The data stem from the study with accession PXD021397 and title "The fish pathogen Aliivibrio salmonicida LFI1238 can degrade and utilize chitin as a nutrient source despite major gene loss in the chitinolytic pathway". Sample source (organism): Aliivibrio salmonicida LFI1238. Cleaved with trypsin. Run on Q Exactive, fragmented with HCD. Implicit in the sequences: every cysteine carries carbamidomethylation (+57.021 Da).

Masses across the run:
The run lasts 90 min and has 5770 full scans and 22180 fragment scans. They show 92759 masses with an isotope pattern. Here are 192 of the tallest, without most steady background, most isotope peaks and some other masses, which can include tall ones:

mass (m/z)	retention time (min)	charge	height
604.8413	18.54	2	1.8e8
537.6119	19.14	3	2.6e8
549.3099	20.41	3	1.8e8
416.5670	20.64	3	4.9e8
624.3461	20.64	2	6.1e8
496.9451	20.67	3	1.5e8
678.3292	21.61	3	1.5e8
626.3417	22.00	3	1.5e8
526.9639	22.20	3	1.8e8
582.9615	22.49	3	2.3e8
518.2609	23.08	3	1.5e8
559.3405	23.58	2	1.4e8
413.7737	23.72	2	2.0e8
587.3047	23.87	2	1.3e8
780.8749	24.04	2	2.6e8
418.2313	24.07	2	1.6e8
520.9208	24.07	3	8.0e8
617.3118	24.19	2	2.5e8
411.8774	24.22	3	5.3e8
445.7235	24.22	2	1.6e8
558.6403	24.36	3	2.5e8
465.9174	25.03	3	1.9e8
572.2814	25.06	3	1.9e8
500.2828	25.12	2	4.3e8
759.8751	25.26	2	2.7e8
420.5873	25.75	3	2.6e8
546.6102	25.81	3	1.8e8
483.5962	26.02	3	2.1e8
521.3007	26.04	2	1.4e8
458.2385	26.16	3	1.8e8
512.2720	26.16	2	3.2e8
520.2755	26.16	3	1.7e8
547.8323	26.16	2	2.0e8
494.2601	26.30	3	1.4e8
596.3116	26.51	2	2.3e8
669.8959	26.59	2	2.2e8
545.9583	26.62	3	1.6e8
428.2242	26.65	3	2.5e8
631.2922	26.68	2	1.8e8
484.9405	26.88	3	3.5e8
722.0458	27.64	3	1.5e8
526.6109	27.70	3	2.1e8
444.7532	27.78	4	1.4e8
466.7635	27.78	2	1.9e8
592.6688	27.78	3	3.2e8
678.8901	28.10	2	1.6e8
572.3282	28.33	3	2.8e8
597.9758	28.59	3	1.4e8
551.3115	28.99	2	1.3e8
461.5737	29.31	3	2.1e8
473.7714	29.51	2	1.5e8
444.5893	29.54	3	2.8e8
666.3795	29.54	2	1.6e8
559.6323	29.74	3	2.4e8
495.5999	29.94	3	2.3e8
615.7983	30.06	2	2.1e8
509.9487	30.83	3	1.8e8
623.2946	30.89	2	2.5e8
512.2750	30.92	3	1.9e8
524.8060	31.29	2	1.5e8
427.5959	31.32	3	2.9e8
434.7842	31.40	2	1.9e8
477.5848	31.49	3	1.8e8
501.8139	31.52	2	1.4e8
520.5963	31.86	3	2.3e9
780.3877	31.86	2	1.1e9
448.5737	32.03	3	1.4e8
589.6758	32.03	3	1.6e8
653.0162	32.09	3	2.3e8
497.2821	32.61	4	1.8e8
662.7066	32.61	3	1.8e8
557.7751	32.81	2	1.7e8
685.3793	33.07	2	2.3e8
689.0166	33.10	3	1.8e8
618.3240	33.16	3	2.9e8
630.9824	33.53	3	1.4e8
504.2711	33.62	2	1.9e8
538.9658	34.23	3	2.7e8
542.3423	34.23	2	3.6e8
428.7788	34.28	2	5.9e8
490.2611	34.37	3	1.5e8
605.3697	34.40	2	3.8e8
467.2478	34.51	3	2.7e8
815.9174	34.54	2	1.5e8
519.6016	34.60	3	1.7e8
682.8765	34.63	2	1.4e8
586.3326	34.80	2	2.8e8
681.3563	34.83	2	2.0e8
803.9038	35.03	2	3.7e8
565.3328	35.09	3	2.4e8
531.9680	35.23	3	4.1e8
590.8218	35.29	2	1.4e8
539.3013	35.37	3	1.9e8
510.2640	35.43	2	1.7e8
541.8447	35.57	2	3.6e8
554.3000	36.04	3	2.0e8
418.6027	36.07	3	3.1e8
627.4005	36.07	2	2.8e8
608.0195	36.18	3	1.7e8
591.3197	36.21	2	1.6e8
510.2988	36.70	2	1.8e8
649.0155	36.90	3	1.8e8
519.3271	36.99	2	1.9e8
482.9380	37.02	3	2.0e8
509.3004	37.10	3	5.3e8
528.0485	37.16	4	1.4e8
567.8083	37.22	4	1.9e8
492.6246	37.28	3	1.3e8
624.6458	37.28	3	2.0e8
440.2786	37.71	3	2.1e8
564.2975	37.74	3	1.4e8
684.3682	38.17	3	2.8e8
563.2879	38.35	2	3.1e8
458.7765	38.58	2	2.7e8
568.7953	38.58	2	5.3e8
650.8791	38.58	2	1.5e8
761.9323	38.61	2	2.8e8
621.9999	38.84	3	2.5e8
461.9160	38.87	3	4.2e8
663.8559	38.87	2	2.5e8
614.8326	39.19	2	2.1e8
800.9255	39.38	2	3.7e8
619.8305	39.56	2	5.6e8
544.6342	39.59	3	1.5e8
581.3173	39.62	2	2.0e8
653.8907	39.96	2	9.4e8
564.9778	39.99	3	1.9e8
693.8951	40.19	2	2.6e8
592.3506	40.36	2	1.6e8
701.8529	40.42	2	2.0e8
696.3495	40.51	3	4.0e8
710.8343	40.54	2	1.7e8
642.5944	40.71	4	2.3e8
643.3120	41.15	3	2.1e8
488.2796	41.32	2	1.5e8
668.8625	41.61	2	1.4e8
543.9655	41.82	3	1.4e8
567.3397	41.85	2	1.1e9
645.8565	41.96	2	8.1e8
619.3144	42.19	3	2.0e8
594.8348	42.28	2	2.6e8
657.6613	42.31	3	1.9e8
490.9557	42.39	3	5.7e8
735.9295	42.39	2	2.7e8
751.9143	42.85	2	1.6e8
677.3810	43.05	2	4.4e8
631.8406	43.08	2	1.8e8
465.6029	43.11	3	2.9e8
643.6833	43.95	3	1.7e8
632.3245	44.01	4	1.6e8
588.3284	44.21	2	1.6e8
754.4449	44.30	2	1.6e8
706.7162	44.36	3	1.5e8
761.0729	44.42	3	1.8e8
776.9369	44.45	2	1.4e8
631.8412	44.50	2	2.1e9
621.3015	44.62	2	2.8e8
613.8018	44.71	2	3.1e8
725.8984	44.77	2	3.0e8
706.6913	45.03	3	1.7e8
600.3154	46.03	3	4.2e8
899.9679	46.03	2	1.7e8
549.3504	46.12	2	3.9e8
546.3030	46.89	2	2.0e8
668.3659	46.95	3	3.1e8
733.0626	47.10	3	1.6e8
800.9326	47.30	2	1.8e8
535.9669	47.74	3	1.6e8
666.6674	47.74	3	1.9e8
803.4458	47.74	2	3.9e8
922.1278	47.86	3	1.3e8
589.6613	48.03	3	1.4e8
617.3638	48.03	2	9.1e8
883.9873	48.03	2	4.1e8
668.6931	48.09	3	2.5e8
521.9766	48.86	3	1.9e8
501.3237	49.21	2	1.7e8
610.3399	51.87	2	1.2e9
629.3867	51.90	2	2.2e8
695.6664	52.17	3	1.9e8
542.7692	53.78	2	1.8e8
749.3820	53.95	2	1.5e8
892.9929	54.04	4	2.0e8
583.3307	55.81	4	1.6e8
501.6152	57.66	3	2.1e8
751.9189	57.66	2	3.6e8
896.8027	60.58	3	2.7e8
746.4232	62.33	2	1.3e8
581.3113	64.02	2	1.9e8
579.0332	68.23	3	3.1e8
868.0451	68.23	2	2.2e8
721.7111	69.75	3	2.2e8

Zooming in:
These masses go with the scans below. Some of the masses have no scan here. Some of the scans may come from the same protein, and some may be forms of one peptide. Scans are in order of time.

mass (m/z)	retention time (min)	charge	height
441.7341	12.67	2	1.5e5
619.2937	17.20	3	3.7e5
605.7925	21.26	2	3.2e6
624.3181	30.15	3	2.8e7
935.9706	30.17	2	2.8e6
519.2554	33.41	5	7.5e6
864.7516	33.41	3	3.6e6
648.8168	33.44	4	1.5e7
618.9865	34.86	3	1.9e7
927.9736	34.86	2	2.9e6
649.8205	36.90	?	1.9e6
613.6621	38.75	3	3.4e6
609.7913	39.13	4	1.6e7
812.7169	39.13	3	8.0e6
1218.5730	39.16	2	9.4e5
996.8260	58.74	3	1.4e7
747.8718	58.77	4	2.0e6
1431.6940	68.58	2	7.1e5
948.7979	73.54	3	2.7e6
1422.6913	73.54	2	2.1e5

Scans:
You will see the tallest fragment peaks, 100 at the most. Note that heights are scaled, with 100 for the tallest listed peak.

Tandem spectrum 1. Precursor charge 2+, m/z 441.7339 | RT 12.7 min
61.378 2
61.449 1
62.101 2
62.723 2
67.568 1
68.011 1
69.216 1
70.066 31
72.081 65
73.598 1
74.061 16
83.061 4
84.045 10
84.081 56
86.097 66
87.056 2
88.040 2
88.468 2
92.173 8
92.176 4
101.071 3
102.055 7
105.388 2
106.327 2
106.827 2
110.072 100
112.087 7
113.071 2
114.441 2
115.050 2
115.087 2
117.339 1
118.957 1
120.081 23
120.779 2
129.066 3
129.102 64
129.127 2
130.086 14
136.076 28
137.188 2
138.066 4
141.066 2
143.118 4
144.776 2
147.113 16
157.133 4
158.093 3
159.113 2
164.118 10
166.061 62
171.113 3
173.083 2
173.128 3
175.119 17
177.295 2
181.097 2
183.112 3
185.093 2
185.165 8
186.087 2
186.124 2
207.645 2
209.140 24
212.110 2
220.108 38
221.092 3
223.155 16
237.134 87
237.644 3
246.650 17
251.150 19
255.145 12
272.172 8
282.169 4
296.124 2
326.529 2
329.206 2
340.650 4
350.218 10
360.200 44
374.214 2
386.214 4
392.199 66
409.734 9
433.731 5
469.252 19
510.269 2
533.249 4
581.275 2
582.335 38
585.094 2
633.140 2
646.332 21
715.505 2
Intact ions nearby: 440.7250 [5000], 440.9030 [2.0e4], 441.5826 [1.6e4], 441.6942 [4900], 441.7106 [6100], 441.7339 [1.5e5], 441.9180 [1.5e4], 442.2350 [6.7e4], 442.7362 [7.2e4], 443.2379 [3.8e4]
Matched peaks: 110.072 is imm(H) | 237.134 is b2 | 392.199 is y6(2+) | 86.097 is imm(L/I) | 72.081 is imm(V) | 360.200 is y6-CH4SO(2+) | 582.335 is y5-CH4SO | 70.066 is imm(P) | 209.140 is a2 | 646.332 is y5 | 469.252 is y4-CH4SO | 251.150 is int(HL) | 175.119 is y1 | 223.155 is int(HL-CO) | 255.145 is y2-NH3 | 350.218 is b3 | 409.734 is parent-CH4SO(2+) | 272.172 is y2 | 112.087 is imm(R-NH3) | 533.249 is y4 | 386.214 is y3 | 158.093 is y1-NH3 | 87.056 is imm(N)
Leading candidate: VHLM[+15.9949]NPR
Chance of being right: 0.99
Other candidates: -
From: Mono-heme cytochrome c (fixO, B6ELT1)

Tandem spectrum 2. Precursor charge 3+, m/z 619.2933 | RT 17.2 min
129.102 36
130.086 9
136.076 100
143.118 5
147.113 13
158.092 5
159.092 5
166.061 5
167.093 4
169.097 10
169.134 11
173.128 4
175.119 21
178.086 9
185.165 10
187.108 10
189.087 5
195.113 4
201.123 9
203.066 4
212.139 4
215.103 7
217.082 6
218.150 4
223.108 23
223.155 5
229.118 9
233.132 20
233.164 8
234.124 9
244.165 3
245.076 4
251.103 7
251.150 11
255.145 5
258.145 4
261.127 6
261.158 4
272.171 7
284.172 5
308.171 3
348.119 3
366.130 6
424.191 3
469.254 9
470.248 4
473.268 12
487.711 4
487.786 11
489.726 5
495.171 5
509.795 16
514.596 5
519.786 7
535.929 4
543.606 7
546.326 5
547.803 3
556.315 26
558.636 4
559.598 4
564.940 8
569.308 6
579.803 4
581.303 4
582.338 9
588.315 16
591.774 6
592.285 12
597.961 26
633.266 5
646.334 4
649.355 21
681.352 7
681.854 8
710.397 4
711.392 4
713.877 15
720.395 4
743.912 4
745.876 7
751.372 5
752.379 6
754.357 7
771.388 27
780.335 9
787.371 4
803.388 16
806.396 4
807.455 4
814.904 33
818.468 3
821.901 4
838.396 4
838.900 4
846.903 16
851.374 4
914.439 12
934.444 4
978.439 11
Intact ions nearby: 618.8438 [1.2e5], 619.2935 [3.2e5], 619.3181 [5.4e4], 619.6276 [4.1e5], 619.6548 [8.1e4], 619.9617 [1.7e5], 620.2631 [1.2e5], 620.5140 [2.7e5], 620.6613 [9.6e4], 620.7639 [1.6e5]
Compared with scan 1, the neutral mass is about 973.40 Da heavier. The peaks in common include that scan's y1, y2 and y5.
Matched peaks: 136.076 is imm(Y) | 814.904 is y13-CH4SO(2+) | 771.388 is y12-CH4SO(2+) | 597.961 is parent-CH4SO(3+) | 556.315 is y9-CH4SO(2+) | 223.108 is a2 | 175.119 is y1 | 649.355 is y10-CH4SO(2+) | 588.315 is y9(2+) | 846.903 is y13(2+) | 803.388 is y12(2+) | 713.877 is y11-CH4SO(2+) | 487.786 is y8-CH4SO(2+) | 582.338 is y5-CH4SO | 469.254 is y4-CH4SO | 681.854 is y10(2+) iso1 | 564.940 is y13(3+) | 519.786 is y8(2+) | 272.171 is y2 | 681.352 is y10(2+) | 251.103 is b2 | 745.876 is y11(2+) | 366.130 is b3 | 159.092 is imm(W) | 255.145 is y2-NH3 | 495.171 is b4 | 158.092 is y1-NH3 | 646.334 is y5 | 838.900 is y13-NH3(2+) iso1 | 535.929 is y12(3+) | 487.711 is b7(2+) | 579.803 is y9-NH3(2+) | 838.396 is y13-NH3(2+) | 348.119 is b3-H2O | 818.468 is y7-CH4SO
Leading candidate: YSDEWHRVHLM[+15.9949]NPR
Chance of being right: 0.99
Other candidates: -
From: Mono-heme cytochrome c (fixO, B6ELT1)

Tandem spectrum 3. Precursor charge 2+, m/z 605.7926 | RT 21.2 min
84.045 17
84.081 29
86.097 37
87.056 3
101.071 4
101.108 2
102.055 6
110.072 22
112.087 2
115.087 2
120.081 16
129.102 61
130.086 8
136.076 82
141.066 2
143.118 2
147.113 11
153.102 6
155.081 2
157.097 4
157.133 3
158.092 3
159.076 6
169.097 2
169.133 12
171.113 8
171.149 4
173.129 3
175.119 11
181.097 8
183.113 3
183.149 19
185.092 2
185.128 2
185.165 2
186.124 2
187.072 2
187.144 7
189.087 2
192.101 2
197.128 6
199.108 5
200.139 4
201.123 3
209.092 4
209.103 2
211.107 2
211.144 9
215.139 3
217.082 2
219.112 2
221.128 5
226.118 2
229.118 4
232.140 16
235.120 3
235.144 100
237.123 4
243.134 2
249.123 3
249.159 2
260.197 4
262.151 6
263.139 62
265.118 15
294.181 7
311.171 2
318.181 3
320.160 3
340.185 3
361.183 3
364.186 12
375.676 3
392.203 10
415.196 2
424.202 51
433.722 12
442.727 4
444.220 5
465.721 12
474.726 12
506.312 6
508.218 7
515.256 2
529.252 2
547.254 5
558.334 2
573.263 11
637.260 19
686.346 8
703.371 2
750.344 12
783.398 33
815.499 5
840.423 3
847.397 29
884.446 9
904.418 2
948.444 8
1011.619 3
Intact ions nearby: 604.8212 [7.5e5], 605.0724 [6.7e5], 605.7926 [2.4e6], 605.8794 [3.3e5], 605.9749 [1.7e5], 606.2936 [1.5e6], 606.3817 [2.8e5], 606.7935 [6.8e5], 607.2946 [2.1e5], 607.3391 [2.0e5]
Matched peaks: 235.144 is a2 | 136.076 is imm(Y) | 263.139 is b2 | 424.202 is y7(2+) | 86.097 is imm(L/I) | 783.398 is y7-CH4SO | 847.397 is y7 | 183.149 is int(PL-CO) | 637.260 is y5 | 84.045 is imm(E-H2O) | 232.140 is y2 | 265.118 is int(YT) | 750.344 is y6 | 364.186 is b3 | 474.726 is y8(2+) | 465.721 is y8-H2O(2+) | 573.263 is y5-CH4SO | 175.119 is y1 | 392.203 is y7-CH4SO(2+) | 211.144 is int(PL) | 884.446 is y8-CH4SO | 948.444 is y8 | 181.097 is int(TP-H2O) | 686.346 is y6-CH4SO | 171.113 is int(TP-CO) | 508.218 is y4 | 102.055 is imm(E) | 159.076 is int(EG-CO) | 199.108 is int(TP) | 444.220 is y4-CH4SO | 547.254 is y9-H2O(2+) | 237.123 is int(YT-CO) | 442.727 is y8-CH4SO(2+) | 215.139 is int(LE-CO) | 361.183 is y3 | 158.092 is y1-NH3 | 340.185 is int(PLE) | 375.676 is y6(2+) | 187.072 is int(EG) | 703.371 is b6 | 415.196 is y7-H2O(2+) | 112.087 is imm(R-NH3) | 243.134 is int(LE)
Leading candidate: VYTPLEM[+15.9949]EGR
Chance of being right: 0.99
Other candidates: -
From: Mono-heme cytochrome c (fixO, B6ELT1)

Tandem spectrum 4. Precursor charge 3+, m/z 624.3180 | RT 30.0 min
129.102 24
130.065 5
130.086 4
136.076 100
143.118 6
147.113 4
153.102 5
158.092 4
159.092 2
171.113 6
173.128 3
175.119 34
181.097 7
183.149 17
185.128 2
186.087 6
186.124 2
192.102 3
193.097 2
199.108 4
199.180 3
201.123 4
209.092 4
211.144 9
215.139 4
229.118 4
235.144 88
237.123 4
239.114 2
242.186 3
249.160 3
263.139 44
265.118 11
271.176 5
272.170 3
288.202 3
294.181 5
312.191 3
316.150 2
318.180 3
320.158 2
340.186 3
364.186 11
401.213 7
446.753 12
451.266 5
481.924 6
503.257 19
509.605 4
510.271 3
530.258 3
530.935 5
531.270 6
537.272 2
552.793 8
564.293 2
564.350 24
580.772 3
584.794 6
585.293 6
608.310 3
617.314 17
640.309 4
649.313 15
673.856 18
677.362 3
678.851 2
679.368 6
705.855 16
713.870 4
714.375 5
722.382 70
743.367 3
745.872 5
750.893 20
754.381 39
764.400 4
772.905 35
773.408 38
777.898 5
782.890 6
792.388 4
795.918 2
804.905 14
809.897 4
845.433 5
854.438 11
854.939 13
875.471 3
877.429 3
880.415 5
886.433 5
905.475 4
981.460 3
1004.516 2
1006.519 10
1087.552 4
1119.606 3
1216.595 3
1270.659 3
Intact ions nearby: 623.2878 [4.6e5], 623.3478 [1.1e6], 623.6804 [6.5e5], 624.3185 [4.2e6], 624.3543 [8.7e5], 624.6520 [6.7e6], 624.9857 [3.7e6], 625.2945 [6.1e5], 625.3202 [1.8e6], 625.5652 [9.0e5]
Relative to scan 3, the neutral mass is about 660.36 Da heavier. Shared peaks include scan 3's b2, b3 and y1. Shifted by that mass, divided by the ion's charge: that scan's y6(2+) to 705.855 (y11(2+) here), y7(2+) to 754.381 (y12(2+) here), y8(2+) to 804.905 (y13(2+) here).
Matched peaks: 136.076 is imm(Y) | 235.144 is a2 | 722.382 is y12-CH4SO(2+) | 263.139 is b2 | 754.381 is y12(2+) | 773.408 is y13-CH4SO(2+) iso1 | 772.905 is y13-CH4SO(2+) | 175.119 is y1 | 564.350 is y4 | 503.257 is y12(3+) | 673.856 is y11-CH4SO(2+) | 183.149 is int(PL-CO) | 617.314 is y10-CH4SO(2+) | 705.855 is y11(2+) | 649.313 is y10(2+) | 804.905 is y13(2+) | 854.939 is y14-CH4SO(2+) iso1 | 446.753 is y7(2+) | 265.118 is int(YT) | 854.438 is y14-CH4SO(2+) | 364.186 is b3 | 211.144 is int(PL) | 552.793 is y9-CH4SO(2+) | 181.097 is int(TP-H2O) | 585.293 is y9(2+) iso1 | 584.794 is y9(2+) | 171.113 is int(TP-CO) | 745.872 is y12-NH3(2+) | 886.433 is y14(2+) | 271.176 is y2-NH3 | 451.266 is y3 | 294.181 is int(TPL-H2O) | 201.123 is int(DI-CO) | 158.092 is y1-NH3 | 199.108 is int(TP) | 237.123 is int(YT-CO) | 640.309 is y10-H2O(2+) | 229.118 is int(DI) | 340.186 is int(PLE) | 875.471 is y7-NH3 | 288.202 is y2 | 877.429 is y14-H2O(2+) | 312.191 is int(TPL) | 1004.516 is y8-NH3
Leading candidate: VYTPLEM[+15.9949]EGRDIYIR
Chance of being right: 0.99
Other candidates: -
From: Mono-heme cytochrome c (fixO, B6ELT1)

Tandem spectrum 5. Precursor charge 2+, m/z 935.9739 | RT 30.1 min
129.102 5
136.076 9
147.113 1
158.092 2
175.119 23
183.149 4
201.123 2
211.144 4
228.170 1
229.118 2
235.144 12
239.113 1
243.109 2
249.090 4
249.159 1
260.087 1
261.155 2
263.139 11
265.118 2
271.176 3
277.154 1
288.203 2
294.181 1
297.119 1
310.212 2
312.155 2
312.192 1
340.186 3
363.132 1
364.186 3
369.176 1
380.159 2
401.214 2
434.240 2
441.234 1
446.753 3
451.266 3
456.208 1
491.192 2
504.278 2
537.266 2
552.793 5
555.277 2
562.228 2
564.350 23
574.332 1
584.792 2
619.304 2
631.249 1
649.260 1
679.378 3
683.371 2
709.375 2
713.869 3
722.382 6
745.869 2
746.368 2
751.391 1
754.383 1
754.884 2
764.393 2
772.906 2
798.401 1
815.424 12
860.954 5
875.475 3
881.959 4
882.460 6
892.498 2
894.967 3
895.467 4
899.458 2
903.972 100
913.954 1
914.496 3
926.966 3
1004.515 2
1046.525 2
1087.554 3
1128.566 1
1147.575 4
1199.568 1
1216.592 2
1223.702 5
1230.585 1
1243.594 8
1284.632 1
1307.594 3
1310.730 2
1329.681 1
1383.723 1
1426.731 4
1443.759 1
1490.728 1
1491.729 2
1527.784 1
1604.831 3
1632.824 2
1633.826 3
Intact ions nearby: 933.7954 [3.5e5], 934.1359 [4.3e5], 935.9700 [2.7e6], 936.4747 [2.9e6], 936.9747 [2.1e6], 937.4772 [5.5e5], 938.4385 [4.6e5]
Same neutral mass as scan 4, in a different charge state and at about the same time. Recurring here: scan 4's b3, y1, y2, y3, y4, y7(2+), y9(2+) and y12(2+).
Matched peaks: 903.972 is parent-CH4SO(2+) | 175.119 is y1 | 564.350 is y4 | 235.144 is a2 | 263.139 is b2 | 136.076 is imm(Y) | 1243.594 is b11-CH4SO | 722.382 is y12-CH4SO(2+) | 552.793 is y9-CH4SO(2+) | 446.753 is y7(2+) | 926.966 is parent-H2O(2+) | 340.186 is int(PLE) | 364.186 is b3 | 875.475 is y7-NH3 | 1307.594 is b11 | 271.176 is y2-NH3 | 679.378 is y5 | 1633.826 is b14-CH4SO iso1 | 451.266 is y3 | 892.498 is y7 | 288.203 is y2 | 1632.824 is b14-CH4SO | 158.092 is y1-NH3 | 584.792 is y9(2+) | 754.884 is y12(2+) iso1 | 746.368 is y12-NH3(2+) iso1 | 1004.515 is y8-NH3 | 1491.729 is y12-NH3 iso1 | 745.869 is y12-NH3(2+) | 434.240 is y3-NH3 | 754.383 is y12(2+) | 312.192 is int(TPL) | 1490.728 is y12-NH3 | 294.181 is int(TPL-H2O) | 1443.759 is y12-CH4SO | 441.234 is int(TPLE) | 1128.566 is b10-CH4SO
Leading candidate: VYTPLEM[+15.9949]EGRDIYIR
Chance of being right: 0.99
Other candidates: -
From: Mono-heme cytochrome c (fixO, B6ELT1)

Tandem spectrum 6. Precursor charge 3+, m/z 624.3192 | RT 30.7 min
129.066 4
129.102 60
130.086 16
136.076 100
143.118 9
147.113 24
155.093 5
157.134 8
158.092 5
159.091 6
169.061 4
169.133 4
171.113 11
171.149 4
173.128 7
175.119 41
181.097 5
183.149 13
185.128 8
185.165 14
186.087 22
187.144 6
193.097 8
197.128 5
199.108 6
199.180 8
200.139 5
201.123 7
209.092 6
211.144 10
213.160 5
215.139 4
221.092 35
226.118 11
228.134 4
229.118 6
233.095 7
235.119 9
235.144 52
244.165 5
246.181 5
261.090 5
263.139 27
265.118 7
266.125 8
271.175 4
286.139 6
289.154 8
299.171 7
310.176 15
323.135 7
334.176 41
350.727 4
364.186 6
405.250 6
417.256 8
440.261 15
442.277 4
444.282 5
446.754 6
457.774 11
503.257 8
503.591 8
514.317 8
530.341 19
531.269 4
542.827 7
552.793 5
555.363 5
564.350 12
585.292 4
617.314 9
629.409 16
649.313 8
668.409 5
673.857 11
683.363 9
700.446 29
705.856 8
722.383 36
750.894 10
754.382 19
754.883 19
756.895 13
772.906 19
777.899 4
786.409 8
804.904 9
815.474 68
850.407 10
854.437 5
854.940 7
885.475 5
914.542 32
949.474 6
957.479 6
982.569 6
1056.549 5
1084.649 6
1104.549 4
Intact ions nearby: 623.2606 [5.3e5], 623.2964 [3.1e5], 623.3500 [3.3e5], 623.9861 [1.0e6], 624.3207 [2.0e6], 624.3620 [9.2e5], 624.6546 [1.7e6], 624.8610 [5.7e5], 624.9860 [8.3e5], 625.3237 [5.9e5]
The same neutral mass as scan 5, at another charge. Shared peaks include scan 5's b2, b3, y1, y4, y7(2+) and y12(2+).
Matched peaks: 136.076 is imm(Y) | 235.144 is a2 | 175.119 is y1 | 722.383 is y12-CH4SO(2+) | 263.139 is b2 | 754.883 is y12(2+) iso1 | 754.382 is y12(2+) | 772.906 is y13-CH4SO(2+) | 564.350 is y4 | 673.857 is y11-CH4SO(2+) | 850.407 is b7 | 804.904 is y13(2+) | 617.314 is y10-CH4SO(2+) | 503.591 is y12(3+) iso1 | 705.856 is y11(2+) | 503.257 is y12(3+) | 649.313 is y10(2+) | 364.186 is b3 | 446.754 is y7(2+) | 158.092 is y1-NH3 | 271.175 is y2-NH3
Leading candidate: VYTPLEM[+15.9949]EGRDIYIR
Chance of being right: 0.99
Other candidates: -
From: Mono-heme cytochrome c (fixO, B6ELT1)

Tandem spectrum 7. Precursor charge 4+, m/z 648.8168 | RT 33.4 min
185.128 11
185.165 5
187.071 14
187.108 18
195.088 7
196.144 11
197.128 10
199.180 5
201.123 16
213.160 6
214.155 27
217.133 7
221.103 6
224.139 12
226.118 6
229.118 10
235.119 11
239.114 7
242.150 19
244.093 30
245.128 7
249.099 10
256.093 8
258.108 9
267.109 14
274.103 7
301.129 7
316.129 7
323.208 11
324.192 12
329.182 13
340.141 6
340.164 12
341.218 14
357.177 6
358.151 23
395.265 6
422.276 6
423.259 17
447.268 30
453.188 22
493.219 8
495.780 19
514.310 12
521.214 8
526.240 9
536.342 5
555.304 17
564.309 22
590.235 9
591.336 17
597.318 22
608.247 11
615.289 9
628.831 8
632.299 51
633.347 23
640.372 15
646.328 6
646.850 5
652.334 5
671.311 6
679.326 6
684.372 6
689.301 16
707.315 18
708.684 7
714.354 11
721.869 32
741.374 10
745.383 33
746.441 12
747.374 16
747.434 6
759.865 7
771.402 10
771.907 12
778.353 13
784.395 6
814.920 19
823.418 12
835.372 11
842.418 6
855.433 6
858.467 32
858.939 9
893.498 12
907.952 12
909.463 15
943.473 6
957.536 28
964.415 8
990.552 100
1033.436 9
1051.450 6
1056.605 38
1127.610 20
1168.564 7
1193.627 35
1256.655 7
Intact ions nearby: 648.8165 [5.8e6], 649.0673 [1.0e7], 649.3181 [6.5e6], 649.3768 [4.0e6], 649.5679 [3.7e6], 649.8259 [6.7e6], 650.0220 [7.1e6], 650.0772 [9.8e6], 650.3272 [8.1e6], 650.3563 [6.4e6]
Matched peaks: 990.552 is y8 | 721.869 is y11(2+) | 447.268 is y4 | 633.347 is y5 | 358.151 is b3 | 564.309 is y9(2+) | 453.188 is int(WEH) | 1127.610 is y9 | 495.780 is y8(2+) | 814.920 is y13(2+) | 707.315 is b6 | 555.304 is y9-H2O(2+) | 689.301 is b6-H2O | 778.353 is b7 | 224.139 is y4(2+) | 907.952 is y15(2+) | 771.907 is y12(2+) iso1 | 893.498 is y7 | 608.247 is b5 | 835.372 is b8 | 771.402 is y12(2+) | 258.108 is int(AGE) | 590.235 is b5-H2O | 1033.436 is b10-H2O | 521.214 is b4 | 256.093 is int(GES-H2O) | 964.415 is b9 | 493.219 is a4 | 628.831 is y10(2+) | 274.103 is int(GES) | 1256.655 is y10 | 340.141 is b3-H2O | 357.177 is int(VAGE) | 1051.450 is b10 | 943.473 is y16(2+)
Leading candidate: YGHYSVAGESVWEHPFLWGSKR
Chance of being right: 0.99
Other candidates: -
From: Mono-heme cytochrome c (fixO, B6ELT1)

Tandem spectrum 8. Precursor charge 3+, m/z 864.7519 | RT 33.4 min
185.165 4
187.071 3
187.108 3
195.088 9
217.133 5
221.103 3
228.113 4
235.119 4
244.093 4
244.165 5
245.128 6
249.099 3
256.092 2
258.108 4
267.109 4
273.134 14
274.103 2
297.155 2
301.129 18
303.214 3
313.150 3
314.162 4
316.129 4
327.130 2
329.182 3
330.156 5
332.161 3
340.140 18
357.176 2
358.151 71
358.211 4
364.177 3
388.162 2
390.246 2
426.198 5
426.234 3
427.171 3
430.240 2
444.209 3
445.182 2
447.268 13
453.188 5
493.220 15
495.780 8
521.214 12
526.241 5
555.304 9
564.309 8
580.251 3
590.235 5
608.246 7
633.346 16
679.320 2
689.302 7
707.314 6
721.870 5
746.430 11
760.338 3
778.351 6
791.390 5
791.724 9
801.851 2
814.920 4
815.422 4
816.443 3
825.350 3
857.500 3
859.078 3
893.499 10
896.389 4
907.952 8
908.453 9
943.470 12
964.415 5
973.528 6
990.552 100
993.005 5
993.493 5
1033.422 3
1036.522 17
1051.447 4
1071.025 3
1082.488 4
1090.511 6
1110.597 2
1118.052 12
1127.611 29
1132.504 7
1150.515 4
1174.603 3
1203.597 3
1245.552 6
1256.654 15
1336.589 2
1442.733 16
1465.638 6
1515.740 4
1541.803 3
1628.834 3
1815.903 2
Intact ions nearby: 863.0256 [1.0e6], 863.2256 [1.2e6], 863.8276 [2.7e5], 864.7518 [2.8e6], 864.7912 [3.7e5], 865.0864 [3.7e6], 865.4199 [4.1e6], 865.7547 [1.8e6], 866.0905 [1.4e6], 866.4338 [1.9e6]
The same neutral mass as scan 7, in a different charge state and at about the same time. Recurring here: scan 7's y8(2+), y9, y9(2+), y10, y11(2+), y13(2+), y15(2+) and y16(2+).
Matched peaks: 990.552 is y8 | 358.151 is b3 | 1127.611 is y9 | 340.140 is b3-H2O | 301.129 is int(HY) | 1036.522 is y18(2+) | 1442.733 is y11 | 633.346 is y5 | 1256.654 is y10 | 493.220 is a4 | 273.134 is int(HY-CO) | 447.268 is y4 | 943.470 is y16(2+) | 521.214 is b4 | 1118.052 is y19(2+) | 746.430 is y6 | 893.499 is y7 | 195.088 is int(GH) | 908.453 is y15(2+) iso1 | 791.724 is y20(3+) iso1 | 555.304 is y9-H2O(2+) | 495.780 is y8(2+) | 564.309 is y9(2+) | 907.952 is y15(2+) | 689.302 is b6-H2O | 1132.504 is b11-H2O | 608.246 is b5 | 245.128 is int(PF) | 1465.638 is b13 | 707.314 is b6 | 973.528 is y8-NH3 | 778.351 is b7 | 791.390 is y20(3+) | 590.235 is b5-H2O | 993.005 is y17(2+) | 721.870 is y11(2+) | 453.188 is int(WEH) | 217.133 is int(PF-CO) | 964.415 is b9 | 330.156 is a3 | 815.422 is y13(2+) iso1 | 235.119 is int(HP) | 1150.515 is b11 | 267.109 is int(EH) | 814.920 is y13(2+) | 316.129 is int(WE) | 258.108 is int(AGE) | 358.211 is int(PFL) | 1051.447 is b10 | 1628.834 is y13 | 187.108 is int(SV) | 760.338 is b7-H2O | 249.099 is int(EH-H2O) | 187.071 is int(GE) | 859.078 is parent-NH3(3+) | 580.251 is a5 | 303.214 is y2 | 1541.803 is y12 | 256.092 is int(GES-H2O) | 357.176 is int(VAGE) | 388.162 is int(HYS) | 390.246 is y3 | 430.240 is y4-NH3 | 445.182 is int(GHYS) | 801.851 is b14(2+) | 274.103 is int(GES) | 1336.589 is b12 | 679.320 is a6
Leading candidate: YGHYSVAGESVWEHPFLWGSKR
Chance of being right: 0.99
Other candidates: -
From: Mono-heme cytochrome c (fixO, B6ELT1)

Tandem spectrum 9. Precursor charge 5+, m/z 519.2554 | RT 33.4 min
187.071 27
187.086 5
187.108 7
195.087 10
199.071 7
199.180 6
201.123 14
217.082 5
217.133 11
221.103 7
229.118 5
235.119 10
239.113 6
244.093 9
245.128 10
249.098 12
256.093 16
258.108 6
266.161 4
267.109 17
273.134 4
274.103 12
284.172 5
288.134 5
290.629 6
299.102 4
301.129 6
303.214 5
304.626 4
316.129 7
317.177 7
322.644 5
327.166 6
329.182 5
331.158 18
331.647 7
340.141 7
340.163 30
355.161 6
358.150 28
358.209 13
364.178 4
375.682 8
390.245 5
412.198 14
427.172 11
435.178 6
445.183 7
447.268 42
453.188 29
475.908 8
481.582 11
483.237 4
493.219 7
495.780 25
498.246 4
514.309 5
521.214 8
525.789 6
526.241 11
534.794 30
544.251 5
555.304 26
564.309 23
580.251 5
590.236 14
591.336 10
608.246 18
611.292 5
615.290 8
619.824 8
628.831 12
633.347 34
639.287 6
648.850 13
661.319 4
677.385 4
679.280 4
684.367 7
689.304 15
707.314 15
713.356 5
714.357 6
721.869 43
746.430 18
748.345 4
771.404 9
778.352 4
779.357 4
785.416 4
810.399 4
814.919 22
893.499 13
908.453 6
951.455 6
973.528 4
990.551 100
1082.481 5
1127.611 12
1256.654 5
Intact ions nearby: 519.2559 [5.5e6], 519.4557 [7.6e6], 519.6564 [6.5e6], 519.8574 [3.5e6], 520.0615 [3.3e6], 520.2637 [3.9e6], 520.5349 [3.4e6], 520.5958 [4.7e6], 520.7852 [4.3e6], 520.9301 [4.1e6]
Same neutral mass as scan 7, in a different charge state and at about the same time. Shared peaks include scan 7's y8(2+), y9, y9(2+), y10, y10(2+), y11(2+), y12(2+) and y13(2+).
Matched peaks: 990.551 is y8 | 721.869 is y11(2+) | 447.268 is y4 | 633.347 is y5 | 453.188 is int(WEH) | 358.150 is b3 | 187.071 is int(GE) | 555.304 is y9-H2O(2+) | 495.780 is y8(2+) | 564.309 is y9(2+) | 814.919 is y13(2+) | 608.246 is b5 | 746.430 is y6 | 267.109 is int(EH) | 256.093 is int(GES-H2O) | 707.314 is b6 | 689.304 is b6-H2O | 590.236 is b5-H2O | 893.499 is y7 | 1127.611 is y9 | 628.831 is y10(2+) | 249.098 is int(EH-H2O) | 274.103 is int(GES) | 217.133 is int(PF-CO) | 481.582 is y11(3+) | 235.119 is int(HP) | 245.128 is int(PF) | 195.087 is int(GH) | 771.404 is y12(2+) | 619.824 is y10-H2O(2+) | 521.214 is b4 | 445.183 is int(GHYS) | 340.141 is b3-H2O | 199.071 is int(ES-H2O) | 493.219 is a4 | 187.108 is int(SV) | 316.129 is int(WE) | 317.177 is y5(2+) | 301.129 is int(HY) | 258.108 is int(AGE) | 435.178 is int(WEH-H2O) | 239.113 is int(EH-CO) | 580.251 is a5 | 390.245 is y3 | 713.356 is y11-NH3(2+) | 288.134 is int(WE-CO) | 303.214 is y2 | 217.082 is int(ES) | 1256.654 is y10 | 273.134 is int(HY-CO) | 810.399 is y21(3+) | 973.528 is y8-NH3 | 304.626 is b5(2+) | 778.352 is b7
Leading candidate: YGHYSVAGESVWEHPFLWGSKR
Chance of being right: 0.99
Other candidates: -
From: Mono-heme cytochrome c (fixO, B6ELT1)

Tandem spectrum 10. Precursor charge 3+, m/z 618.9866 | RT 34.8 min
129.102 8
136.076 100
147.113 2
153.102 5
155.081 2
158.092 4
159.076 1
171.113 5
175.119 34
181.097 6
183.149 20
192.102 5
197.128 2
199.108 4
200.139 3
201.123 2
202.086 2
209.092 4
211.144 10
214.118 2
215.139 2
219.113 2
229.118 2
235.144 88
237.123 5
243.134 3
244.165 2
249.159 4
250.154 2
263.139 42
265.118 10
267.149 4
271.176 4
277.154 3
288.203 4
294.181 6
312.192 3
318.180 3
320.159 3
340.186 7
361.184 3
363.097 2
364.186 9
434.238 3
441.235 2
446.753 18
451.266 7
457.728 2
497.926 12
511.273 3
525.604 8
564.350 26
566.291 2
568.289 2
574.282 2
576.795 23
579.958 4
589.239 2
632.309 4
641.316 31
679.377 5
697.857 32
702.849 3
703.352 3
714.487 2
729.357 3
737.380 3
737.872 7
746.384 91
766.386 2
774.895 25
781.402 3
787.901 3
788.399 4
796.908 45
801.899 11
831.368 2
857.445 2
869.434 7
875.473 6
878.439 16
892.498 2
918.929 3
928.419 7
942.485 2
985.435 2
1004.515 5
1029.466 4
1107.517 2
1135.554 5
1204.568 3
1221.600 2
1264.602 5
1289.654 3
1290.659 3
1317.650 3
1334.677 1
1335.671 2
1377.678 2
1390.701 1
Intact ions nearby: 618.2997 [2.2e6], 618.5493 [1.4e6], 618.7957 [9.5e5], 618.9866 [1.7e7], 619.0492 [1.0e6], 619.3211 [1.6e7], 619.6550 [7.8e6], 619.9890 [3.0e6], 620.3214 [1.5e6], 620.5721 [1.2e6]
Relative to scan 4, this peptide measures about 15.99 Da lighter. Shared peaks include that scan's b2, b3, y1, y2, y3, y4 and y7(2+). Moved by the same mass, divided by the ion's charge: that scan's y9(2+) to 576.795, y10(2+) to 641.316, y11(2+) to 697.857, y12(2+) to 746.384, y12(3+) to 497.926.
Matched peaks: 136.076 is imm(Y) | 746.384 is y12(2+) | 235.144 is a2 | 796.908 is y13(2+) | 263.139 is b2 | 175.119 is y1 | 697.857 is y11(2+) | 641.316 is y10(2+) | 564.350 is y4 | 576.795 is y9(2+) | 183.149 is int(PL-CO) | 446.753 is y7(2+) | 878.439 is y14(2+) | 497.926 is y12(3+) | 211.144 is int(PL) | 265.118 is int(YT) | 364.186 is b3 | 869.434 is y14-H2O(2+) | 737.872 is y12-NH3(2+) | 451.266 is y3 | 340.186 is int(PLE) | 181.097 is int(TP-H2O) | 294.181 is int(TPL-H2O) | 875.473 is y7-NH3 | 171.113 is int(TP-CO) | 237.123 is int(YT-CO) | 1264.602 is y10-NH3 | 1004.515 is y8-NH3 | 1135.554 is y9-NH3 | 679.377 is y5 | 199.108 is int(TP) | 271.176 is y2-NH3 | 158.092 is y1-NH3 | 632.309 is y10-H2O(2+) | 249.159 is int(IY-CO) | 288.203 is y2 | 788.399 is y13-NH3(2+) | 787.901 is y13-H2O(2+) | 277.154 is int(IY) | 243.134 is int(LE) | 434.238 is y3-NH3 | 511.273 is y8(2+) | 312.192 is int(TPL) | 737.380 is y12-H2O(2+) | 703.352 is b12(2+) iso1 | 702.849 is b12(2+) | 229.118 is int(DI) | 1377.678 is y11-NH3 | 215.139 is int(LE-CO) | 892.498 is y7 | 441.235 is int(TPLE) | 201.123 is int(DI-CO)
Leading candidate: VYTPLEMEGRDIYIR
Chance of being right: 0.99
Other candidates: -
From: Mono-heme cytochrome c (fixO, B6ELT1)

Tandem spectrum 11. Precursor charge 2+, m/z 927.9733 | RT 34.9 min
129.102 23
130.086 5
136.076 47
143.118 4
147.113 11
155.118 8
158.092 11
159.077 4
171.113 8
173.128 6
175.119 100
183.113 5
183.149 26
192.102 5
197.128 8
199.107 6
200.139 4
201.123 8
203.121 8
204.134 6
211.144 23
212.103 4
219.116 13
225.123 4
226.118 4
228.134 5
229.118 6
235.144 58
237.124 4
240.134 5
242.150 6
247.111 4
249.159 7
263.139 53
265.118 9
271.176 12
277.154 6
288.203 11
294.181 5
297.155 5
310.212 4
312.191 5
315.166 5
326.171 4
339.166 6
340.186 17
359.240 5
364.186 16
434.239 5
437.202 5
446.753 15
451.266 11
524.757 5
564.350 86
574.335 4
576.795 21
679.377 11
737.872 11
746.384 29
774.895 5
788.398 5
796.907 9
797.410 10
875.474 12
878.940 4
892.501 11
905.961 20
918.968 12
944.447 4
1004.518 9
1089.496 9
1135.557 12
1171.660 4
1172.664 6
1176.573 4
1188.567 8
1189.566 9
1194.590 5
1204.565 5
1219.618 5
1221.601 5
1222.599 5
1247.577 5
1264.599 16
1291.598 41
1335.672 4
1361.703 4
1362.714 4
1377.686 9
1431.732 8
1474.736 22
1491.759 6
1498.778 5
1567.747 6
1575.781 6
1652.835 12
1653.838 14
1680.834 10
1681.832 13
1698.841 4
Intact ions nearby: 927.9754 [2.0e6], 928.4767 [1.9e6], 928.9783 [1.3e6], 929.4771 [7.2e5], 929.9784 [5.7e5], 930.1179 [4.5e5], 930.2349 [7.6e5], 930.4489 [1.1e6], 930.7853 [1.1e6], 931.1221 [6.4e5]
The same neutral mass as scan 10, at another charge and at about the same time. Recurring here: scan 10's y3, y4, y5, y7, y7(2+), y9(2+), y12(2+) and y13(2+).
Matched peaks: 175.119 is y1 | 564.350 is y4 | 235.144 is a2 | 263.139 is b2 | 136.076 is imm(Y) | 1291.598 is b11 | 746.384 is y12(2+) | 183.149 is int(PL-CO) | 211.144 is int(PL) | 1474.736 is y12-NH3 | 576.795 is y9(2+) | 340.186 is int(PLE) | 1264.599 is y10-NH3 | 364.186 is b3 | 446.753 is y7(2+) | 1653.838 is a14 iso1 | 1681.832 is b14 iso1 | 1135.557 is y9-NH3 | 1652.835 is a14 | 271.176 is y2-NH3 | 875.474 is y7-NH3 | 918.968 is parent-H2O(2+) | 679.377 is y5 | 737.872 is y12-NH3(2+) | 892.501 is y7 | 288.203 is y2 | 158.092 is y1-NH3 | 451.266 is y3 | 797.410 is y13(2+) iso1 | 1680.834 is b14 | 265.118 is int(YT) | 1004.518 is y8-NH3 | 796.907 is y13(2+) | 1377.686 is y11-NH3 | 171.113 is int(TP-CO) | 201.123 is int(DI-CO) | 249.159 is int(IY-CO) | 1491.759 is y12 | 199.107 is int(TP) | 1575.781 is y13-NH3 | 1567.747 is b13 | 277.154 is int(IY) | 229.118 is int(DI) | 294.181 is int(TPL-H2O) | 788.398 is y13-NH3(2+) | 434.239 is y3-NH3 | 312.191 is int(TPL) | 1176.573 is b10 | 237.124 is int(YT-CO)
Leading candidate: VYTPLEMEGRDIYIR
Chance of being right: 0.99
Other candidates: -
From: Mono-heme cytochrome c (fixO, B6ELT1)

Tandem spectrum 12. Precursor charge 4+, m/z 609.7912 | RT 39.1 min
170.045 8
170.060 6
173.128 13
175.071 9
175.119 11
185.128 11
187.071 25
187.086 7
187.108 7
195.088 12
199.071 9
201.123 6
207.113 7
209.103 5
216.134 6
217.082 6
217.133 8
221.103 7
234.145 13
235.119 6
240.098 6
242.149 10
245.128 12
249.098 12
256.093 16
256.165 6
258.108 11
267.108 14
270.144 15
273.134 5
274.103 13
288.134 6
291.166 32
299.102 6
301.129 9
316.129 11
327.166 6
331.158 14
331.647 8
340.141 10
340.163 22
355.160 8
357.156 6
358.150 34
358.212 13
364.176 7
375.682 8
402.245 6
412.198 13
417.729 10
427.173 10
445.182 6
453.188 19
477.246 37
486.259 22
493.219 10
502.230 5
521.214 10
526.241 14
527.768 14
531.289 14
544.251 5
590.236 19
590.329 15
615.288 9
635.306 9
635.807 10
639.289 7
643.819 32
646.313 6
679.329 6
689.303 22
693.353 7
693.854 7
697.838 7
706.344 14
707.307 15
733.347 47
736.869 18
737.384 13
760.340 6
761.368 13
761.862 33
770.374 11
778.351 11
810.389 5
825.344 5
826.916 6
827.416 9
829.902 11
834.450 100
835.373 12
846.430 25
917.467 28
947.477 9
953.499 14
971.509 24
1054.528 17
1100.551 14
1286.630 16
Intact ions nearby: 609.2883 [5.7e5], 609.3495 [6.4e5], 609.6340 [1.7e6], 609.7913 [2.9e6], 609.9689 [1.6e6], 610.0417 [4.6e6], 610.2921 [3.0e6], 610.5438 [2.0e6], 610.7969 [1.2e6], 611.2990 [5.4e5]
Compared with scan 8, this peptide measures about 156.10 Da lighter. The peaks in common include scan 8's b3, b4, b6 and b7. Moved by the same mass: scan 8's y3 to 234.145 (y2 here), y4 to 291.166 (y3 here), y5 to 477.246 (y4 here), y6 to 590.329 (y5 here), y8 to 834.450 (y7 here).
Matched peaks: 834.450 is y7 | 477.246 is y4 | 358.150 is b3 | 643.819 is y10(2+) | 291.166 is y3 | 971.509 is y8 | 689.303 is b6-H2O | 486.259 is y8(2+) | 453.188 is int(WEH) | 590.236 is b5-H2O | 736.869 is y12(2+) | 256.093 is int(GES-H2O) | 1286.630 is y10 | 707.307 is b6 | 590.329 is y5 | 953.499 is y8-H2O | 1100.551 is y9 | 234.145 is y2 | 274.103 is int(GES) | 358.212 is int(PFL) | 835.373 is b8 | 778.351 is b7 | 258.108 is int(AGE) | 829.902 is y14(2+) | 493.219 is a4 | 417.729 is y7(2+) | 635.807 is y10-NH3(2+) iso1 | 521.214 is b4 | 340.141 is b3-H2O | 635.306 is y10-NH3(2+) | 693.854 is y11(2+) iso1 | 693.353 is y11(2+) | 216.134 is y2-H2O | 445.182 is int(GHYS) | 240.098 is int(AGE-H2O) | 760.340 is b7-H2O | 502.230 is int(ESVW)
Leading candidate: YGHYSVAGESVWEHPFLWGSK
Chance of being right: 0.99
Other candidates: -
From: Mono-heme cytochrome c (fixO, B6ELT1)

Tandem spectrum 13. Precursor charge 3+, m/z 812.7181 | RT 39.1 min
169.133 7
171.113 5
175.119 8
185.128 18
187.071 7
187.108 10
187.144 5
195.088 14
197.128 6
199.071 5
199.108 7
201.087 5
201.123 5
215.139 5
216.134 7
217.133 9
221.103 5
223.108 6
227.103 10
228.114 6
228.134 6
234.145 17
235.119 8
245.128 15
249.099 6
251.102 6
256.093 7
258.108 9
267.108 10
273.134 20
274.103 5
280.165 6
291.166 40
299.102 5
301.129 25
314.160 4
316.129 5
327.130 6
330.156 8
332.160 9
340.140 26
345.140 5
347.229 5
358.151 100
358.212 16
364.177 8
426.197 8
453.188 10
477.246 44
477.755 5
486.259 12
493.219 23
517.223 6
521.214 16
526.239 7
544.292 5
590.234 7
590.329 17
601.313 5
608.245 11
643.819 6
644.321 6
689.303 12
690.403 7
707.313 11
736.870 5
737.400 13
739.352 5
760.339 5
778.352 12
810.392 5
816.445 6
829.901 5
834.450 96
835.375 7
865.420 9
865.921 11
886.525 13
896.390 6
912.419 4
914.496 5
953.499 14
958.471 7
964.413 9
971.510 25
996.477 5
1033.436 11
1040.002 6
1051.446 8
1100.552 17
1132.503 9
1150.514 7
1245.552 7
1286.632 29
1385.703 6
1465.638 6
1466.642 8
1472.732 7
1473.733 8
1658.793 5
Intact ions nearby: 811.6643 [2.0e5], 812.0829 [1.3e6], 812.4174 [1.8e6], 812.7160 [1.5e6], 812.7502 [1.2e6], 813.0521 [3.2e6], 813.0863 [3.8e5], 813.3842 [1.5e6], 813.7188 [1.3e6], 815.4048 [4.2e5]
The same neutral mass as scan 12, in a different charge state and at about the same time. Shared peaks include that scan's y7, y8, y8(2+), y9, y10, y10(2+), y12(2+) and y14(2+).
Matched peaks: 358.151 is b3 | 834.450 is y7 | 477.246 is y4 | 291.166 is y3 | 1286.632 is y10 | 340.140 is b3-H2O | 301.129 is int(HY) | 971.510 is y8 | 493.219 is a4 | 273.134 is int(HY-CO) | 1100.552 is y9 | 234.145 is y2 | 590.329 is y5 | 521.214 is b4 | 358.212 is int(PFL) | 245.128 is int(PF) | 953.499 is y8-H2O | 195.088 is int(GH) | 737.400 is y6 | 689.303 is b6-H2O | 486.259 is y8(2+) | 778.352 is b7 | 707.313 is b6 | 1033.436 is b10-H2O | 865.921 is y15(2+) iso1 | 608.245 is b5 | 267.108 is int(EH) | 453.188 is int(WEH) | 187.108 is int(SV) | 964.413 is b9 | 1132.503 is b11-H2O | 217.133 is int(PF-CO) | 865.420 is y15(2+) | 258.108 is int(AGE) | 235.119 is int(HP) | 1051.446 is b10 | 330.156 is a3 | 1473.733 is y12 iso1 | 1466.642 is b13 iso1 | 256.093 is int(GES-H2O) | 187.071 is int(GE) | 958.471 is y17(2+) | 1472.732 is y12 | 216.134 is y2-H2O | 1150.514 is b11 | 590.234 is b5-H2O | 835.375 is b8 | 644.321 is y10(2+) iso1 | 251.102 is int(YS) | 1465.638 is b13 | 643.819 is y10(2+) | 249.099 is int(EH-H2O) | 1040.002 is y18(2+) | 228.134 is int(VAG) | 223.108 is int(YS-CO) | 1385.703 is y11 | 816.445 is y7-H2O | 517.223 is b10-H2O(2+) | 274.103 is int(GES) | 345.140 is int(AGES) | 316.129 is int(WE) | 601.313 is int(PFLWG) | 829.901 is y14(2+) | 736.870 is y12(2+) | 171.113 is int(VA) | 739.352 is y19(3+) | 1658.793 is y14 | 760.339 is b7-H2O | 544.292 is int(PFLW)
Leading candidate: YGHYSVAGESVWEHPFLWGSK
Chance of being right: 0.99
Other candidates: -
From: Mono-heme cytochrome c (fixO, B6ELT1)

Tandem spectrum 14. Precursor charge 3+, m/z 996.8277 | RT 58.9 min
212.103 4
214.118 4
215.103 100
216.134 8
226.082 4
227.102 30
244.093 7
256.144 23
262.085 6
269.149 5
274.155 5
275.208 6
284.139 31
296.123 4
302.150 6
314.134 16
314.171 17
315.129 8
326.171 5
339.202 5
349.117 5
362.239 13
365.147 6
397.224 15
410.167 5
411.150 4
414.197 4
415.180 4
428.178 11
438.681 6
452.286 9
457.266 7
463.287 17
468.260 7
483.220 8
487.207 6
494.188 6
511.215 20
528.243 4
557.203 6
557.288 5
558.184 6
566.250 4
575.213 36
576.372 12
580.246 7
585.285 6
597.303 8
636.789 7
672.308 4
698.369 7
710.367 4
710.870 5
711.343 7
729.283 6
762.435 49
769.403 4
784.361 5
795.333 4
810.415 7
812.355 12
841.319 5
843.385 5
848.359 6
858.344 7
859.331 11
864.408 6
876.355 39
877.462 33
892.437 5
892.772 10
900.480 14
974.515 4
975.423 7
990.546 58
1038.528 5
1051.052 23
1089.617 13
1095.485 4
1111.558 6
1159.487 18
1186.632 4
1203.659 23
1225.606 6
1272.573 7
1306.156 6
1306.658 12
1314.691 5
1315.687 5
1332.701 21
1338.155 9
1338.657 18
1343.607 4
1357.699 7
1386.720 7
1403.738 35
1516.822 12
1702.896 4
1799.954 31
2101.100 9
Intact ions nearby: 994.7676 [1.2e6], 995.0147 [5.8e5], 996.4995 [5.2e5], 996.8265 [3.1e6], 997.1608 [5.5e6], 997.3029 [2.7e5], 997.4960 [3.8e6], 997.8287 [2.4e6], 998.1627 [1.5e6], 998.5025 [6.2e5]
Matched peaks: 215.103 is b2 | 990.546 is y9 | 762.435 is y7 | 575.213 is int(PESNM[+15.9949]) | 1403.738 is y13 | 877.462 is y8 | 1799.954 is y16 | 284.139 is int(PW) | 227.102 is int(PE) | 1051.052 is y19(2+) | 256.144 is int(PW-CO) | 1203.659 is y11 | 1332.701 is y12 | 1338.657 is y24(2+) iso1 | 463.287 is y4 | 314.171 is b3 | 314.134 is int(PES) | 397.224 is int(PWL) | 900.480 is y16(2+) | 1089.617 is y10 | 362.239 is y3 | 1516.822 is y14 | 576.372 is y5 | 1306.658 is y24-CH4SO(2+) iso1 | 428.178 is int(PESN) | 892.772 is y24(3+) iso1 | 2101.100 is y19 | 1338.155 is y24(2+) | 216.134 is int(SK) | 315.129 is int(AEN) | 597.303 is int(PWLAE) | 468.260 is int(PWLA) | 698.369 is int(PGFPWL) | 244.093 is int(EN) | 1386.720 is y13-NH3 | 711.343 is int(PWLAEN) | 275.208 is y2 | 585.285 is int(PGFPW) | 1306.156 is y24-CH4SO(2+) | 262.085 is int(NM[+15.9949]) | 302.150 is int(PGF) | 892.437 is y24(3+) | 1315.687 is y12-H2O iso1 | 349.117 is int(SNM[+15.9949]) | 326.171 is int(VPE) | 1314.691 is y12-H2O | 1702.896 is y15 | 1186.632 is y11-NH3 | 296.123 is int(PES-H2O) | 214.118 is int(NV) | 226.082 is int(EN-H2O) | 415.180 is int(LDGE) | 414.197 is int(AENV)
Leading candidate: DVVPESNM[+15.9949]PGFPWLAENVLDGELTSKK
Chance of being right: 0.99
Other candidates: -
From: Mono-heme cytochrome c (fixO, B6ELT1)

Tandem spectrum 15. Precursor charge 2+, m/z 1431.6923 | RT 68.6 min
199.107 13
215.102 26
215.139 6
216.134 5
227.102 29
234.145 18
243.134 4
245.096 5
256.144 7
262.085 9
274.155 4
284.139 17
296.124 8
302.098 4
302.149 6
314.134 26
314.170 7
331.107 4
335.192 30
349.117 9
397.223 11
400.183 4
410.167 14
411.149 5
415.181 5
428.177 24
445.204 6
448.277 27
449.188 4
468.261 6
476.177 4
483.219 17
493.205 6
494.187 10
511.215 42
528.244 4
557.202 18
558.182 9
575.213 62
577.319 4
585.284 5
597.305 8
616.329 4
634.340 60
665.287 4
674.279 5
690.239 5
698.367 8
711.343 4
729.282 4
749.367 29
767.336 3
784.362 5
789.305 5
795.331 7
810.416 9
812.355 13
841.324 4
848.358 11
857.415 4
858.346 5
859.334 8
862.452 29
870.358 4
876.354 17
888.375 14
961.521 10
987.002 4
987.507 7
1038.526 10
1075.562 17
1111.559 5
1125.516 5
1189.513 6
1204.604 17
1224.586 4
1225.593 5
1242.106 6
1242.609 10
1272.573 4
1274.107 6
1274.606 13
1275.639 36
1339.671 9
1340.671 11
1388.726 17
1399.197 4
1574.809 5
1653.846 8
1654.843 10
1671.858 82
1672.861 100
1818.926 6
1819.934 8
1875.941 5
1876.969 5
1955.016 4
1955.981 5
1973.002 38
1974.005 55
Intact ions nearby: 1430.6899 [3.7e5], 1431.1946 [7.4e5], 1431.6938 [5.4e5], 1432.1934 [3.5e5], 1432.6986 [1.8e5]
Matched peaks: 1672.861 is y15 iso1 | 1671.858 is y15 | 575.213 is int(PESNM[+15.9949]) | 634.340 is y6 | 1974.005 is y18 iso1 | 1973.002 is y18 | 1275.639 is y12 | 335.192 is y3 | 749.367 is y7 | 227.102 is int(PE) | 862.452 is y8 | 448.277 is y4 | 314.134 is int(PES) | 215.102 is b2 | 428.177 is int(PESN) | 234.145 is y2 | 284.139 is int(PW) | 1388.726 is y13 | 1204.604 is y11 | 1075.562 is y10 | 888.375 is b8 | 199.107 is int(PE-CO) | 1274.606 is y23(2+) iso1 | 397.223 is int(PWL) | 961.521 is y9 | 1242.609 is y23-CH4SO(2+) iso1 | 1654.843 is y15-NH3 | 349.117 is int(SNM[+15.9949]) | 262.085 is int(NM[+15.9949]) | 597.305 is int(PWLAE) | 296.124 is int(PES-H2O) | 1819.934 is y16 iso1 | 1653.846 is y15-H2O | 698.367 is int(PGFPWL) | 314.170 is b3 | 987.507 is y18(2+) iso1 | 256.144 is int(PW-CO) | 1189.513 is b11 | 1274.107 is y23(2+) | 302.149 is int(PGF) | 468.261 is int(PWLA) | 1818.926 is y16 | 1242.106 is y23-CH4SO(2+) | 215.139 is int(LT) | 1875.941 is y17 | 1955.981 is y18-NH3 | 216.134 is y2-H2O | 585.284 is int(PGFPW) | 245.096 is int(M[+15.9949]P) | 1125.516 is b11-CH4SO | 1574.809 is y14 | 415.181 is int(LDGE) | 577.319 is y5 | 711.343 is int(PWLAEN) | 987.002 is y18(2+) | 243.134 is int(EL) | 449.188 is int(M[+15.9949]PGF) | 331.107 is int(SNM[+15.9949]-H2O) | 870.358 is b8-H2O | 616.329 is y6-H2O | 302.098 is int(DGE)
Leading candidate: DVVPESNM[+15.9949]PGFPWLAENVLDGELTSK picked at isotope +2
Chance of being right: 0.99
Other candidates: -
From: Mono-heme cytochrome c (fixO, B6ELT1)

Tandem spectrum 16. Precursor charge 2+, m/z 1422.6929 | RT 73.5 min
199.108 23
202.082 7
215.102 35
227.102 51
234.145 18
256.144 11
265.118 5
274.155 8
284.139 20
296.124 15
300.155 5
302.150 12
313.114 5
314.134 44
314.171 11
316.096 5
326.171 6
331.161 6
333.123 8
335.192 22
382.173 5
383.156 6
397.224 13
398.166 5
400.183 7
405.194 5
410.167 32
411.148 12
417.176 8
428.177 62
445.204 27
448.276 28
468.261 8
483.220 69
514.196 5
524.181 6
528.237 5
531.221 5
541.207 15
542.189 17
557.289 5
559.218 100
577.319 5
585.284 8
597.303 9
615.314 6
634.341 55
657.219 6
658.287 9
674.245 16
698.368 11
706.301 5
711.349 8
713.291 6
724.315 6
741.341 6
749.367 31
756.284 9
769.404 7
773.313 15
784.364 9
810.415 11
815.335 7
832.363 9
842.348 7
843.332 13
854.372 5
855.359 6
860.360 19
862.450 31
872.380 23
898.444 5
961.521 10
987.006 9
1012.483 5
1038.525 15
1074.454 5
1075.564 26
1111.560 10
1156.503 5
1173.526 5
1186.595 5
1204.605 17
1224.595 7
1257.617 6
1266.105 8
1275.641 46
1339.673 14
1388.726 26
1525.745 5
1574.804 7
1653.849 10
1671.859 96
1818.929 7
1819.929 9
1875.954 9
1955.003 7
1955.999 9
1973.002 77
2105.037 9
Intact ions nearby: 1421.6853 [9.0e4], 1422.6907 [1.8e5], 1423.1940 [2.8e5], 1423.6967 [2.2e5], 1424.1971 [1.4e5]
Relative to scan 14, the neutral mass is about 144.09 Da lighter. The peaks in common include scan 14's b2 and b3. Shifted by that mass, divided by the ion's charge: that scan's y24(2+) to 1266.105 (y23(2+) here).
Matched peaks: 559.218 is int(PESNM) | 1671.859 is y15 | 1973.002 is y18 | 428.177 is int(PESN) | 634.341 is y6 | 227.102 is int(PE) | 1275.641 is y12 | 314.134 is int(PES) | 215.102 is b2 | 862.450 is y8 | 749.367 is y7 | 448.276 is y4 | 1075.564 is y10 | 1388.726 is y13 | 199.108 is int(PE-CO) | 872.380 is b8 | 335.192 is y3 | 284.139 is int(PW) | 234.145 is y2 | 1204.605 is y11 | 296.124 is int(PES-H2O) | 397.224 is int(PWL) | 302.150 is int(PGF) | 314.171 is b3 | 698.368 is int(PGFPWL) | 256.144 is int(PW-CO) | 1653.849 is y15-H2O | 961.521 is y9 | 1819.929 is y16 iso1 | 987.006 is y18(2+) | 1875.954 is y17 | 597.303 is int(PWLAE) | 1955.999 is y18-H2O iso1 | 468.261 is int(PWLA) | 1266.105 is y23(2+) | 711.349 is int(PWLAEN) | 585.284 is int(PGFPW) | 333.123 is int(SNM) | 202.082 is int(SN) | 1574.804 is y14 | 1818.929 is y16 | 1955.003 is y18-H2O | 855.359 is b8-NH3 | 326.171 is int(VPE) | 741.341 is b7 | 724.315 is b7-NH3 | 1186.595 is y11-H2O | 577.319 is y5 | 854.372 is b8-H2O | 1156.503 is b11-NH3 | 1173.526 is b11 | 300.155 is int(GEL)
Leading candidate: DVVPESNMPGFPWLAENVLDGELTSK
Chance of being right: 0.99
Other candidates: -
From: Mono-heme cytochrome c (fixO, B6ELT1)

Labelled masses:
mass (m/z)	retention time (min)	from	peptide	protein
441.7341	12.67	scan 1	VHLM[+15.9949]NPR	fixO
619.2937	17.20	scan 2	YSDEWHRVHLM[+15.9949]NPR	fixO
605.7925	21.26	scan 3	VYTPLEM[+15.9949]EGR	fixO
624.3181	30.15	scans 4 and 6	VYTPLEM[+15.9949]EGRDIYIR	fixO
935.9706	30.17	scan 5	VYTPLEM[+15.9949]EGRDIYIR	fixO
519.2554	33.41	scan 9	YGHYSVAGESVWEHPFLWGSKR	fixO
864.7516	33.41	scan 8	YGHYSVAGESVWEHPFLWGSKR	fixO
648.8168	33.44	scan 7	YGHYSVAGESVWEHPFLWGSKR	fixO
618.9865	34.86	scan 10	VYTPLEMEGRDIYIR	fixO
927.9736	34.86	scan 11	VYTPLEMEGRDIYIR	fixO
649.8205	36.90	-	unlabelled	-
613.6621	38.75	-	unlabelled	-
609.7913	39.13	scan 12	YGHYSVAGESVWEHPFLWGSK	fixO
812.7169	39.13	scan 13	YGHYSVAGESVWEHPFLWGSK	fixO
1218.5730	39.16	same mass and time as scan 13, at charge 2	YGHYSVAGESVWEHPFLWGSK	fixO
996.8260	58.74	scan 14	DVVPESNM[+15.9949]PGFPWLAENVLDGELTSKK	fixO
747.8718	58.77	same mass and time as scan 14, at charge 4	DVVPESNM[+15.9949]PGFPWLAENVLDGELTSKK	fixO
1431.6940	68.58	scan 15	DVVPESNM[+15.9949]PGFPWLAENVLDGELTSK picked at isotope +2	fixO
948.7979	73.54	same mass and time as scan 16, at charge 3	DVVPESNMPGFPWLAENVLDGELTSK	fixO
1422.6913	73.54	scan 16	DVVPESNMPGFPWLAENVLDGELTSK	fixO

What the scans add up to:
- Scans 1, 2, 3, 4, 5, 6, 7, 8, 9, 10, 11, 12, 13, 14, 15 and 16: 8 peptides of Mono-heme cytochrome c (fixO, B6ELT1). These scans cover residues 50-64, 85-106 and 118-158 of its 203 residues.